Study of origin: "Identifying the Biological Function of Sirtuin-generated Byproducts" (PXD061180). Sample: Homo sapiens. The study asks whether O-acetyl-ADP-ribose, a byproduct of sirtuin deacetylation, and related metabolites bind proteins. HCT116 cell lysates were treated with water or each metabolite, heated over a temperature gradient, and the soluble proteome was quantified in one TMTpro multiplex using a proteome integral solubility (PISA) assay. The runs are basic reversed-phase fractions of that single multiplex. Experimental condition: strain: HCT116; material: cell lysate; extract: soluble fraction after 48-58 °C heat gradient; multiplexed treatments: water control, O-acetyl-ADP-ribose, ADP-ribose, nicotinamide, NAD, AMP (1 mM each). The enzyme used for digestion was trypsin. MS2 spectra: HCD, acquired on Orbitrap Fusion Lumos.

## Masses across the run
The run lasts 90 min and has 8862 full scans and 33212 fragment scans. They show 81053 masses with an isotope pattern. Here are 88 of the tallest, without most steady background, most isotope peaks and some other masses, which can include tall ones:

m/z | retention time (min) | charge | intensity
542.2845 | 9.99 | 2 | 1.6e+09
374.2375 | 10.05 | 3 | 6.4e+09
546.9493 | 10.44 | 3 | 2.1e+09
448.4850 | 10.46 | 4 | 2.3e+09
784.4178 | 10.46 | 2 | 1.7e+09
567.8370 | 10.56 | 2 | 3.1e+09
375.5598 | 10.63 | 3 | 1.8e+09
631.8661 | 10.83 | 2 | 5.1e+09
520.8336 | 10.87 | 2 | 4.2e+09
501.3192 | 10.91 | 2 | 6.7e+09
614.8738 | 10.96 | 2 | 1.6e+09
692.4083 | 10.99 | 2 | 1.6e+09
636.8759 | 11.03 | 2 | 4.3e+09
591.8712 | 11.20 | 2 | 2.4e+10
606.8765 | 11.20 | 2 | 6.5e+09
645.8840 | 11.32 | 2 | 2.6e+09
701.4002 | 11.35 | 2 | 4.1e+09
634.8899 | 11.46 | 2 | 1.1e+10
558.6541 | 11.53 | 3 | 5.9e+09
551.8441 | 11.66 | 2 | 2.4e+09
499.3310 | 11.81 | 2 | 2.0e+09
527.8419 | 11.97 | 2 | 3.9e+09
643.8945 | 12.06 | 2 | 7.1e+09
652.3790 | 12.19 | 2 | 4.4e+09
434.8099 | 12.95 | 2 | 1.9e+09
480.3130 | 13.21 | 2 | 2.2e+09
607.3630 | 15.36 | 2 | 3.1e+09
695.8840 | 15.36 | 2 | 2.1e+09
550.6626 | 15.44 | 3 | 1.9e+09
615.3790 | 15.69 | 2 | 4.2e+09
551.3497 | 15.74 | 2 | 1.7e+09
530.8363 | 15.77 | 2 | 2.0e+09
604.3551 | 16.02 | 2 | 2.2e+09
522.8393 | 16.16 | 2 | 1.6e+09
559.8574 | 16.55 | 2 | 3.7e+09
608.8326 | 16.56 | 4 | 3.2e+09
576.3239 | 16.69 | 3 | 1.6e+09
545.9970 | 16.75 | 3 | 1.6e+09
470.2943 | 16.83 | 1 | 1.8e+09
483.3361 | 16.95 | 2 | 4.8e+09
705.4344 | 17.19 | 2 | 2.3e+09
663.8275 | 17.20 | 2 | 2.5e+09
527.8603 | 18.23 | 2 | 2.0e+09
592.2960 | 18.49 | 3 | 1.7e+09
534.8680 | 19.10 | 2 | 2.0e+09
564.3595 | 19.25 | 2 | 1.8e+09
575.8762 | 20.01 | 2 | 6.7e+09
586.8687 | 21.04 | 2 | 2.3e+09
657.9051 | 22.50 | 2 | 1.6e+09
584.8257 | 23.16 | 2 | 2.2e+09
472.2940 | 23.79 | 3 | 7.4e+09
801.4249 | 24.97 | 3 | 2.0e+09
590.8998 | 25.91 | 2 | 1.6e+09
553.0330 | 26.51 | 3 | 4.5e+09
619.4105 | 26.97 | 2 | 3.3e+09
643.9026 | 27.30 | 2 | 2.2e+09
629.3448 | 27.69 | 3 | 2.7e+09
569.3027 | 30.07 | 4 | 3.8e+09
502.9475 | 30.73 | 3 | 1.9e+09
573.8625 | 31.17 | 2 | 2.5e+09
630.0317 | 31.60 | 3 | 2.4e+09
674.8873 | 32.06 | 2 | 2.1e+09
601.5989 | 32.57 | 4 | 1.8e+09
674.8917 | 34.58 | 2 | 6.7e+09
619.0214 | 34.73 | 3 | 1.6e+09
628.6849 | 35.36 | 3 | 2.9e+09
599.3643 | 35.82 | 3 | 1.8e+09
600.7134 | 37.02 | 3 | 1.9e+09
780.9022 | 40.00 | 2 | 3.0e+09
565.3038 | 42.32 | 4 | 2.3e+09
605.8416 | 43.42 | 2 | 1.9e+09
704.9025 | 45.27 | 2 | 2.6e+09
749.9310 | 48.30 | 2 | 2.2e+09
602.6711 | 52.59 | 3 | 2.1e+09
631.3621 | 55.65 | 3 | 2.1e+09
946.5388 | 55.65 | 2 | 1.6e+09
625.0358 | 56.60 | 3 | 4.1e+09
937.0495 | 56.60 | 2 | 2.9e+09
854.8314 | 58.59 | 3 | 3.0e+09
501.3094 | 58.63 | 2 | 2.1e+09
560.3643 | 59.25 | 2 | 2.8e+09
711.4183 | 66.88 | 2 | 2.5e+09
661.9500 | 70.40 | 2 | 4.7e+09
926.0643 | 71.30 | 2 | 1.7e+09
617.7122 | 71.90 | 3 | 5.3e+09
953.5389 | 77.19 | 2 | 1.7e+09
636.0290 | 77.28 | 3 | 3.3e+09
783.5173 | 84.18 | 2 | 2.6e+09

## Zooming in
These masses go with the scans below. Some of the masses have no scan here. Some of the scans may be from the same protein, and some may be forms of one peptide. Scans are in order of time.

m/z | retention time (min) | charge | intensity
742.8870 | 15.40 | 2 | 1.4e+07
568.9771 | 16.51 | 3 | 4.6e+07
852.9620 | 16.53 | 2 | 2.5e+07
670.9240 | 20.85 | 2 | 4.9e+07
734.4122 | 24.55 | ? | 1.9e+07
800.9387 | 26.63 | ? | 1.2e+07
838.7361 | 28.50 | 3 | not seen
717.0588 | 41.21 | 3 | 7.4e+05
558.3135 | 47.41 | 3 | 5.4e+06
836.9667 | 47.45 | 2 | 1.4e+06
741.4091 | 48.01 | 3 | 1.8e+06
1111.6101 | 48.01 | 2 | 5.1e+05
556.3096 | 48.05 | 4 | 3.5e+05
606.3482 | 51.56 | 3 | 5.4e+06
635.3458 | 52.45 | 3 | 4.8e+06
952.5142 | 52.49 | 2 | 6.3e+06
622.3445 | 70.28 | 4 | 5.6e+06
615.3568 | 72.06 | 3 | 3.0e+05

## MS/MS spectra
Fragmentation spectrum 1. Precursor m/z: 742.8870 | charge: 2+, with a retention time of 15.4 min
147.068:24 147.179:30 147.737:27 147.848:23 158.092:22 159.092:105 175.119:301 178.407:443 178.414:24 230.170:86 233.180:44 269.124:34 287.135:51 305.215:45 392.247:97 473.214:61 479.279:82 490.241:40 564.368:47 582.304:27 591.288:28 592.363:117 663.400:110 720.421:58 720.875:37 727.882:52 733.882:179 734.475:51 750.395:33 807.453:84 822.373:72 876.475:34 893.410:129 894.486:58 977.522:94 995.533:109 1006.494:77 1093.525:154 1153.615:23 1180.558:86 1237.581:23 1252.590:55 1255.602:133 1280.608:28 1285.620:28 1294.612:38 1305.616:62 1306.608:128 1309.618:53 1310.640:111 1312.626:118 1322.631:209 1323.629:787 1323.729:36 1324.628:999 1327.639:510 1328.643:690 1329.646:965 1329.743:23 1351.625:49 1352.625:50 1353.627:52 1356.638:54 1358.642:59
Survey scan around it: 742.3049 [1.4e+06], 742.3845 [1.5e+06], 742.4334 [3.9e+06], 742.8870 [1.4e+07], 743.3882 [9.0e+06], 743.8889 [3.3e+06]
Candidate sequences:
#1 (tmtpro)-SSIAGSSTWER [0.99]
From: Equilibrative nucleoside transporter 1 (SLC29A1, Q99808)
Labelled peaks:
y1 +R	175.119
y3 +WE	490.241
y4 +T	591.288
y7 +GSS	822.373
y8 +A	893.410
y9 +I	1006.494
y10 +S	1093.525
b1 +(tmtpro)-S	392.247
b2 +S	479.279
b3 +I	592.363
b4 +A	663.400
b5 +G	720.421
b6 +S	807.453
b7 +S	894.486
b8 +T	995.533
y1-17	158.092
y2-17	287.135
y3-17	473.214
b7-18	876.475
b8-18	977.522
a3	564.368
prec-18^2+	733.882
Imm-W	159.092
whole tag	305.215

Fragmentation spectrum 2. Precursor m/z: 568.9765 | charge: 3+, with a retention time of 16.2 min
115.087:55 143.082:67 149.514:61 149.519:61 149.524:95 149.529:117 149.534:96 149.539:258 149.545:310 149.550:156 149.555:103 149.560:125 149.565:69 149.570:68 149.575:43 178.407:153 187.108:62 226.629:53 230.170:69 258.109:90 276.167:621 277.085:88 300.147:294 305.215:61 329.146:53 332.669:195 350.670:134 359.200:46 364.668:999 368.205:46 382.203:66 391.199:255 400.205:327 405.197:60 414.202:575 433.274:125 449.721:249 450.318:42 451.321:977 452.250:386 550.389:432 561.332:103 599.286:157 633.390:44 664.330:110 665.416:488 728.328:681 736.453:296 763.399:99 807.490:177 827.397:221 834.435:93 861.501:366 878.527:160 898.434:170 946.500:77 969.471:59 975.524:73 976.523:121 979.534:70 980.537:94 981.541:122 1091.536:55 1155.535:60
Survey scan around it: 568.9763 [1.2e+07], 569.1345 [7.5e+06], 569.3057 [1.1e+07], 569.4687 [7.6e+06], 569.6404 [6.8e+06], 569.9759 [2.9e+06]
Candidate sequences:
#1 (tmtpro)-M(ox)M(ox)EVAAADVK(tmtpro) [0.99]
From: Cytosolic non-specific dipeptidase (CNDP2, Q96KP4)
Labelled peaks:
y1 +K(tmtpro)	451.321
y2 +V	550.389
y3 +D	665.416
y4 +A	736.453
y5 +A	807.490
y6 +A	878.527
b1 +(tmtpro)-M(ox)	452.250
b2 +M(ox)	599.286
b3 +E	728.328
b4 +V	827.397
b5 +A	898.434
b6 +A	969.471
b8 +AD	1155.535
y6-17	861.501
b3-64	664.330
b4-64	763.399
b5-64	834.435
b8-64	1091.536
int(AAD)	258.109
int(AAAD)	329.146
whole tag	305.215

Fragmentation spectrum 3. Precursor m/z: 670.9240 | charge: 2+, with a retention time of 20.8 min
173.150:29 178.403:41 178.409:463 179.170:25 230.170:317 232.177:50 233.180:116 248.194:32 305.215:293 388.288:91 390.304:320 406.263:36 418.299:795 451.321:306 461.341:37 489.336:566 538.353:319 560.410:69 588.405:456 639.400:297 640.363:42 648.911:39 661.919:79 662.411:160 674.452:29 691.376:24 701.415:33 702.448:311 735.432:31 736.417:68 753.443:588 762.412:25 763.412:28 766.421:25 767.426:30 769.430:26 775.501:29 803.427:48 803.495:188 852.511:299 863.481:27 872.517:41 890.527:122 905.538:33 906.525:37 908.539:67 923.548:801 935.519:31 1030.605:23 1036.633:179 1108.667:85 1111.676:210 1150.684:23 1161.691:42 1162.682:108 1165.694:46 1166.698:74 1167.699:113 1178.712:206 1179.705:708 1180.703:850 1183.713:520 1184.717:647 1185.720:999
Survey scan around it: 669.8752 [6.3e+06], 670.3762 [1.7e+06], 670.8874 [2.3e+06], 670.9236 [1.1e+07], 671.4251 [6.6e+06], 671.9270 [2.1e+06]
Candidate sequences:
#1 (tmtpro)-IAVNTSK(tmtpro) [0.99]
From: Poly(A)-specific ribonuclease PARN (PARN, O95453)
Labelled peaks:
y1 +K(tmtpro)	451.321
y2 +S	538.353
y3 +T	639.400
y4 +N	753.443
y5 +V	852.511
y6 +A	923.548
b1 +(tmtpro)-I	418.299
b2 +A	489.336
b3 +V	588.405
b4 +N	702.448
b5 +T	803.495
b6 +S	890.527
y4-18	735.432
y4-17	736.417
y6-18	905.538
y6-17	906.525
b6-18	872.517
a1	390.304
a2	461.341
a3	560.410
a4	674.452
a5	775.501
prec-18^2+	661.919
prec-17^2+	662.411
whole tag	305.215

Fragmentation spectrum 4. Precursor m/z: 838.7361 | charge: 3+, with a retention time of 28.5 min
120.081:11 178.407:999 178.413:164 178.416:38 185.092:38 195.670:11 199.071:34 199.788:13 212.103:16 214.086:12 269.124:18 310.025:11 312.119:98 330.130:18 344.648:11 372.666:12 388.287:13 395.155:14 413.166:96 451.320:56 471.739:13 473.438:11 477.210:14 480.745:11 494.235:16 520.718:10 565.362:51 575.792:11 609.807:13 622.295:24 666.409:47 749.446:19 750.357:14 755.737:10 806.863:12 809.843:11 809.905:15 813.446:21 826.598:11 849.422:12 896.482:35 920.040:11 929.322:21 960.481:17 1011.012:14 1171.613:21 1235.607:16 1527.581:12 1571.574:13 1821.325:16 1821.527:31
Candidate sequences:
#1 (ac)-ADTTPNGPQGAGAVQFM(ox)M(ox)TNK(tmtpro) [0.90]
From: Transmembrane protein 33 (TMEM33, P57088)
Labelled peaks:
y1 +K(tmtpro)	451.320
y2 +N	565.362
y3 +T	666.409
y4 +M(ox)	813.446
y5 +M(ox)	960.481
y5^2+	480.745
y7 +QF	1235.607
b3 +(ac)-ADT	330.130
y4-64	749.446
y5-64	896.482
y5-18^2+	471.739
y7-64	1171.613
b3-18	312.119
b4-18	413.166
int(PNG)	269.124
int(PNGPQ)	494.235
Imm-F	120.081

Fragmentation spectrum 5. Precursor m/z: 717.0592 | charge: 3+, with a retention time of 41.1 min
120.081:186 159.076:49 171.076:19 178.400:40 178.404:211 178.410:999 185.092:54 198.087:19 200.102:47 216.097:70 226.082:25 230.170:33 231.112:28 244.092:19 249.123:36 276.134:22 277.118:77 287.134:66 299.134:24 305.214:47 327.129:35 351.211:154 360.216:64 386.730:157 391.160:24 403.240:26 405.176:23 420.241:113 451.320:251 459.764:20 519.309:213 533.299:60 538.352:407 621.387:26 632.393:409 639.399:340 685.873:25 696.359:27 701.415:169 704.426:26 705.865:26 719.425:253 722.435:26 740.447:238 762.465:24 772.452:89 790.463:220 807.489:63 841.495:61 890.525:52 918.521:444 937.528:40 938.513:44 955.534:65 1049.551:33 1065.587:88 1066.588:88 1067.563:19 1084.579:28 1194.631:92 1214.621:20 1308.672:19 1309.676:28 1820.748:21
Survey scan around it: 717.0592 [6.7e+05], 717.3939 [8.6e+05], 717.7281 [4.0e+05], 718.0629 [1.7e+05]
Candidate sequences:
#1 (tmtpro)-DVISAQFENTTTSK(tmtpro) [0.99]
From: Zinc finger MYM-type protein 4 (ZMYM4, Q5VZL5)
Labelled peaks:
y1 +K(tmtpro)	451.320
y2 +S	538.352
y3 +T	639.399
y4 +T	740.447
y5 +T	841.495
y6 +N	955.534
y7 +E	1084.579
b1 +(tmtpro)-D	420.241
b2 +V	519.309
b3 +I	632.393
b4 +S	719.425
b5 +A	790.463
b6 +Q	918.521
b7 +F	1065.587
b8 +E	1194.631
b9 +N	1308.672
y3-18	621.387
y4-18	722.435
y6-18	937.528
y6-17	938.513
y7-17	1067.563
y8-17	1214.621
b4-18	701.415
b5-18	772.452
a5	762.465
a6	890.525
int(SA)	159.076
int(NT-18)	198.087
int(AQ)	200.102
int(NT)	216.097
int(EN-18)	226.082
int(EN)	244.092
int(FE-28)	249.123
int(QF)	276.134
int(FE)	277.118
int(SAQ)	287.134
int(FEN)	391.160
int(QFE)	405.176
Imm-F	120.081
whole tag	305.214
b7 13C	1066.588
b9 13C	1309.676

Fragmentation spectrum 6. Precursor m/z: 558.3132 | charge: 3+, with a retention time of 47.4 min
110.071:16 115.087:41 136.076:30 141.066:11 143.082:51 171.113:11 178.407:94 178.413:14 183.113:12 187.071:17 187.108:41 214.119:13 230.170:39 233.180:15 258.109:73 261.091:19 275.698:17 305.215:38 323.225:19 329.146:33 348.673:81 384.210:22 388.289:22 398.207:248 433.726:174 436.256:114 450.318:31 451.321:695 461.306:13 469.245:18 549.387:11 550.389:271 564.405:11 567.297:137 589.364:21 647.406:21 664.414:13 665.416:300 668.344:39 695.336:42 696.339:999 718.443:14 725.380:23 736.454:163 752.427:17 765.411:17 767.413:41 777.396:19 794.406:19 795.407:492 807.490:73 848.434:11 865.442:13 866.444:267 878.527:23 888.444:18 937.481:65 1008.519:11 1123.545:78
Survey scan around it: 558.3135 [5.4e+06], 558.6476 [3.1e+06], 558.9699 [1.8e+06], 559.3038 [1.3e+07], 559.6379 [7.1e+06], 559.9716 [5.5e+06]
Compared with scan 2, the neutral mass is about 31.99 Da lighter. Recurring here: scan 2's y1, y2, y3, y4, y5 and y6. Shifted by that mass: that scan's b2 to 567.297, b3 to 696.339, b4 to 795.407, b5 to 866.444, b6 to 937.481.
Candidate sequences:
#1 (tmtpro)-MMEVAAADVK(tmtpro) [0.99]
From: Cytosolic non-specific dipeptidase (CNDP2, Q96KP4)
Labelled peaks:
y1 +K(tmtpro)	451.321
y2 +V	550.389
y2^2+	275.698
y3 +D	665.416
y4 +A	736.454
y5 +A	807.490
y6 +A	878.527
b1 +(tmtpro)-M	436.256
b2 +M	567.297
b3 +E	696.339
b4 +V	795.407
b5 +A	866.444
b6 +A	937.481
b7 +A	1008.519
b8 +D	1123.545
y3-18	647.406
y4-18	718.443
b4-18	777.396
b5-18	848.434
a3	668.344
a4	767.413
int(AA-28)	115.087
int(AA)	143.082
int(VA)	171.113
int(AD)	187.071
int(AAA)	214.119
int(AAD)	258.109
int(ME)	261.091
int(AAAD)	329.146
whole tag	305.215

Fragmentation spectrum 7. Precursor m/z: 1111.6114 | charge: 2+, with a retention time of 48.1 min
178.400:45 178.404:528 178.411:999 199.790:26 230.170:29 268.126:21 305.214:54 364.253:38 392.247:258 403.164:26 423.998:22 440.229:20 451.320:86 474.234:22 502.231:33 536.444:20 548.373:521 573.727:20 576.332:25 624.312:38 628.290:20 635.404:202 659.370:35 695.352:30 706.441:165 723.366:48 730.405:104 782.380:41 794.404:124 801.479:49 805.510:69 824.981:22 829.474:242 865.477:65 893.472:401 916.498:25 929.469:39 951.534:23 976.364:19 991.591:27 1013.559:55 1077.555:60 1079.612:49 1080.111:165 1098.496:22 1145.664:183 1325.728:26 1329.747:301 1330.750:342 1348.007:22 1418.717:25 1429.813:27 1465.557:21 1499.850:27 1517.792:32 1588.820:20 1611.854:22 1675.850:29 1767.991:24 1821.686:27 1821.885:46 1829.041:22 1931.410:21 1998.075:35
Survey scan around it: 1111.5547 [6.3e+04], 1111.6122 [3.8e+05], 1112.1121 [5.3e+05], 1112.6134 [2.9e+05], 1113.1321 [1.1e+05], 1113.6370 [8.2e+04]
Candidate sequences:
#1 (tmtpro)-SPSM(ox)AVPSPGWVASPK(tmtpro) [0.99]
From: B-cell CLL/lymphoma 9-like protein (BCL9L, Q86UU0)
Labelled peaks:
y1 +K(tmtpro)	451.320
y2 +P	548.373
y3 +S	635.404
y4 +A	706.441
y5 +V	805.510
y6 +W	991.591
y8 +PG	1145.664
y10 +PS	1329.747
y12 +AV	1499.850
b1 +(tmtpro)-S	392.247
b3 +PS	576.332
b4 +M(ox)	723.366
b5 +A	794.404
b6 +V	893.472
b8 +PS	1077.555
b4-64	659.370
b5-64	730.405
b6-64	829.474
b8-64	1013.559
a1	364.253
a6	865.477
prec-64^2+	1079.612
int(PSM(ox)A)	403.164
int(PGWV)	440.229
int(PSM(ox)AV)	502.231
int(PSPGWV)	624.312
whole tag	305.214
y10 13C	1330.750

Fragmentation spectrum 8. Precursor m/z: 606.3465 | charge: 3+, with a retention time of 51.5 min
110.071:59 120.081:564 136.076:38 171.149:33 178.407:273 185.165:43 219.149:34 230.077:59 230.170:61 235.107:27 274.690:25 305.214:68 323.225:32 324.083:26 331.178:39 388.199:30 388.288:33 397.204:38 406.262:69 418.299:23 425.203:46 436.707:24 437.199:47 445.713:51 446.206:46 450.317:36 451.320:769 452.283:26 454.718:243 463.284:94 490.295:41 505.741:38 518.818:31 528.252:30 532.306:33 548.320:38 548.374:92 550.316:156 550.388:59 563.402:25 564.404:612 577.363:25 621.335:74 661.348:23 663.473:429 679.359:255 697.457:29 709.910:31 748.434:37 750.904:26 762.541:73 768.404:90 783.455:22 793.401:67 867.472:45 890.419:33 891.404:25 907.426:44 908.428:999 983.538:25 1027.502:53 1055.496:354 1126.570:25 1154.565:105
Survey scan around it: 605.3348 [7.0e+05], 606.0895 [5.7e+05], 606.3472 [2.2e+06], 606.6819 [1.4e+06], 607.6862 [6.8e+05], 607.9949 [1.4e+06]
Candidate sequences:
#1 (tmtpro)-TGSENDFVVLK(tmtpro) [0.99]
From: Keratin, type II cytoskeletal 1b (KRT77, Q7Z794) (or a close relative), a common contaminant
Labelled peaks:
y1 +K(tmtpro)	451.320
y2 +L	564.404
y3 +V	663.473
y4 +V	762.541
b1 +(tmtpro)-T	406.262
b2 +G	463.284
b3 +S	550.316
b4 +E	679.359
b5 +N	793.401
b6 +D	908.428
b7 +F	1055.496
b8 +V	1154.565
b3-18	532.306
b4-18	661.348
b6-18	890.419
b6-17	891.404
a7	1027.502
a8	1126.570
int(ND)	230.077
Imm-F	120.081
whole tag	305.214

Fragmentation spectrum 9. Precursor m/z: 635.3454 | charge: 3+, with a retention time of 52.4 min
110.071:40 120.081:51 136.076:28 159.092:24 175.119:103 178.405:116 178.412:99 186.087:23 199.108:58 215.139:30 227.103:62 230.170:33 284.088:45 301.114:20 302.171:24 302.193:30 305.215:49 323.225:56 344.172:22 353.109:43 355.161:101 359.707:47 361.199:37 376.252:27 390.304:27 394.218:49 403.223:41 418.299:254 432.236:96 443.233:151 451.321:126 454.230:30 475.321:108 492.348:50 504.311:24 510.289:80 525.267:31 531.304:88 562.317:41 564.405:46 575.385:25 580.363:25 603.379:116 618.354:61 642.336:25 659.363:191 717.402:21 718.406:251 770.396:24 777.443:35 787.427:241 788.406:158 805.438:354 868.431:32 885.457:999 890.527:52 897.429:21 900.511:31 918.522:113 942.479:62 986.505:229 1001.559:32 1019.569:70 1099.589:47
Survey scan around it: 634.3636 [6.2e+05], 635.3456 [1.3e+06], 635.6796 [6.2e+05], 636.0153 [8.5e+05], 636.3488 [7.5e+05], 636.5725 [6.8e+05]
Candidate sequences:
#1 (tmtpro)-LGQDSLTPEQVAWR [0.99]
From: B-cell CLL/lymphoma 9-like protein (BCL9L, Q86UU0)
Labelled peaks:
y1 +R	175.119
y2 +W	361.199
y3 +A	432.236
y4 +V	531.304
y5 +Q	659.363
y6 +E	788.406
y7 +P	885.457
y7^2+	443.233
y8 +T	986.505
y9 +L	1099.589
b1 +(tmtpro)-L	418.299
b2 +G	475.321
b3 +Q	603.379
b4 +D	718.406
b5 +S	805.438
b6 +L	918.522
b7 +T	1019.569
y2-17	344.172
y5-17	642.336
y6-18	770.396
y7-17	868.431
b5-18	787.427
b6-18	900.511
b7-18	1001.559
a1	390.304
a3	575.385
a5	777.443
a6	890.527
int(GQ)	186.087
int(TP)	199.108
int(LT)	215.139
int(PE)	227.103
int(GQD)	301.114
int(SLT)	302.171
int(PEQ)	355.161
int(PEQV)	454.230
int(PEQVA)	525.267
Imm-W	159.092
whole tag	305.215

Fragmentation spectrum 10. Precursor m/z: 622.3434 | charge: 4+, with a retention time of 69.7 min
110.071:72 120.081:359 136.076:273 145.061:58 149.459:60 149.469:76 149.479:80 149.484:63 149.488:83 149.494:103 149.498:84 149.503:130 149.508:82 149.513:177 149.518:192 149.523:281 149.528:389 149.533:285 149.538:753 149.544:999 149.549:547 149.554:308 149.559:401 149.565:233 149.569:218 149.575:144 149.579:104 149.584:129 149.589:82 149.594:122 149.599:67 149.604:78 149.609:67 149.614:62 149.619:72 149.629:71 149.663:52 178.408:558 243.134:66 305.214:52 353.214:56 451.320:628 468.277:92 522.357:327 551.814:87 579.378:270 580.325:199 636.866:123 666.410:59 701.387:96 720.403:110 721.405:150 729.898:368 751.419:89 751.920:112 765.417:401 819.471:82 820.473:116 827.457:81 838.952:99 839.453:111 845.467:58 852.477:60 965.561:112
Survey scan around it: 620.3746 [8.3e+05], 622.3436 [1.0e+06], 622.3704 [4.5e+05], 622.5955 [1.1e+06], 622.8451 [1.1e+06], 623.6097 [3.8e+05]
Candidate sequences:
#1 (tmtpro)-YPSLSLHGIEGAFSGSGAK(tmtpro) [0.99]
From: Cytosolic non-specific dipeptidase (CNDP2, Q96KP4)
Labelled peaks:
y1 +K(tmtpro)	451.320
y2 +A	522.357
y3 +G	579.378
y4 +S	666.410
b1 +(tmtpro)-Y	468.277
b5	852.477
b6 +L	965.561
b7^2+ +H	551.814
b8^2+ +G	580.325
b9^2+ +I	636.866
b10^2+ +E	701.387
b11^2+ +G	729.898
b12^2+ +A	765.417
b13^2+ +F	838.952
y5-18^2+	353.214
Imm-H	110.071
Imm-F	120.081
Imm-Y	136.076
whole tag	305.214
b13^2+ 13C	839.453

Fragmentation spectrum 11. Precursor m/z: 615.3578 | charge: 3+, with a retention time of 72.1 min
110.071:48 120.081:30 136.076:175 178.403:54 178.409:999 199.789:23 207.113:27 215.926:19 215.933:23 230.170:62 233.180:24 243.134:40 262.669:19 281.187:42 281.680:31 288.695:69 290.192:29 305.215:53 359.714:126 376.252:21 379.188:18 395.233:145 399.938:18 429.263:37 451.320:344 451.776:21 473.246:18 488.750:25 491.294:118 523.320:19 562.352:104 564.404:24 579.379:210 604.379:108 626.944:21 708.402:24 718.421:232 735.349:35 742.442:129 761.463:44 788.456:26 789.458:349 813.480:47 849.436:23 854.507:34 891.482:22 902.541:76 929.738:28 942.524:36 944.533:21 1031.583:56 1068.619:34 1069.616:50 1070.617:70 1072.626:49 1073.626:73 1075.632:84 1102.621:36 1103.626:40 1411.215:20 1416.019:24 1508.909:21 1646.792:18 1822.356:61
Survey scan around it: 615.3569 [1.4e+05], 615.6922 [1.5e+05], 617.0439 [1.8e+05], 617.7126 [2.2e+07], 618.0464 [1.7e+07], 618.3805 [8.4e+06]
Candidate sequences:
#1 (tmtpro)-WINALEAYQK(tmtpro) [0.99]
From: Cytosolic non-specific dipeptidase (CNDP2, Q96KP4)
Labelled peaks:
y1 +K(tmtpro)	451.320
y2 +Q	579.379
y2^2+	290.192
y3 +Y	742.442
y4 +A	813.480
y5 +E	942.524
b1 +(tmtpro)-W	491.294
b2 +I	604.379
b3 +N	718.421
b4 +A	789.458
b5 +L	902.541
b6 +E	1031.583
b7 +A	1102.621
y2-17	562.352
y2-17^2+	281.680
a4	761.463
int(LE)	243.134
Imm-Y	136.076
whole tag	305.215
b7 13C	1103.626

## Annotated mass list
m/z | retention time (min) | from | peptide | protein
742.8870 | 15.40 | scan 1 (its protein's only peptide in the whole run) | (tmtpro)-SSIAGSSTWER | SLC29A1 (rests on one peptide)
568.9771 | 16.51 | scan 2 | (tmtpro)-M(ox)M(ox)EVAAADVK(tmtpro) | CNDP2
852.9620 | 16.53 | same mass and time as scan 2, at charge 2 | (tmtpro)-M(ox)M(ox)EVAAADVK(tmtpro) | CNDP2
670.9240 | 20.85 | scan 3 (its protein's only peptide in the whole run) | (tmtpro)-IAVNTSK(tmtpro) | PARN (rests on one peptide)
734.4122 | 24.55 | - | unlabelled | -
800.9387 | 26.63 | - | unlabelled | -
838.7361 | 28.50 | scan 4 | (ac)-ADTTPNGPQGAGAVQFM(ox)M(ox)TNK(tmtpro) | TMEM33
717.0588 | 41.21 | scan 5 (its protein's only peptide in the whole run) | (tmtpro)-DVISAQFENTTTSK(tmtpro) | ZMYM4 (rests on one peptide)
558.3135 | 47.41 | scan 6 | (tmtpro)-MMEVAAADVK(tmtpro) | CNDP2
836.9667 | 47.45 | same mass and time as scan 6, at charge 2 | (tmtpro)-MMEVAAADVK(tmtpro) | CNDP2
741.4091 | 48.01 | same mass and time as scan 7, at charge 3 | (tmtpro)-SPSM(ox)AVPSPGWVASPK(tmtpro) | BCL9L
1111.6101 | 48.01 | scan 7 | (tmtpro)-SPSM(ox)AVPSPGWVASPK(tmtpro) | BCL9L
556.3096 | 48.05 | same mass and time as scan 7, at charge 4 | (tmtpro)-SPSM(ox)AVPSPGWVASPK(tmtpro) | BCL9L
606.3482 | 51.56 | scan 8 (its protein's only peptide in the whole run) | (tmtpro)-TGSENDFVVLK(tmtpro) | KRT77 (or a close relative), a contaminant (rests on one peptide)
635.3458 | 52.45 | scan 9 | (tmtpro)-LGQDSLTPEQVAWR | BCL9L
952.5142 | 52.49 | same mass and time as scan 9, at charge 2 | (tmtpro)-LGQDSLTPEQVAWR | BCL9L
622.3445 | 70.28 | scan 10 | (tmtpro)-YPSLSLHGIEGAFSGSGAK(tmtpro) | CNDP2
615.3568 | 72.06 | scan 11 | (tmtpro)-WINALEAYQK(tmtpro) | CNDP2

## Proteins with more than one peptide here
- Scans 2, 6, 10 and 11: 3 peptides of Cytosolic non-specific dipeptidase (CNDP2, Q96KP4). These scans cover residues 44-53, 140-149 and 311-329 of its 475 residues.
- Scans 7 and 9: 2 peptides of B-cell CLL/lymphoma 9-like protein (BCL9L, Q86UU0). These scans cover residues 508-521 and 997-1012 of its 1499 residues.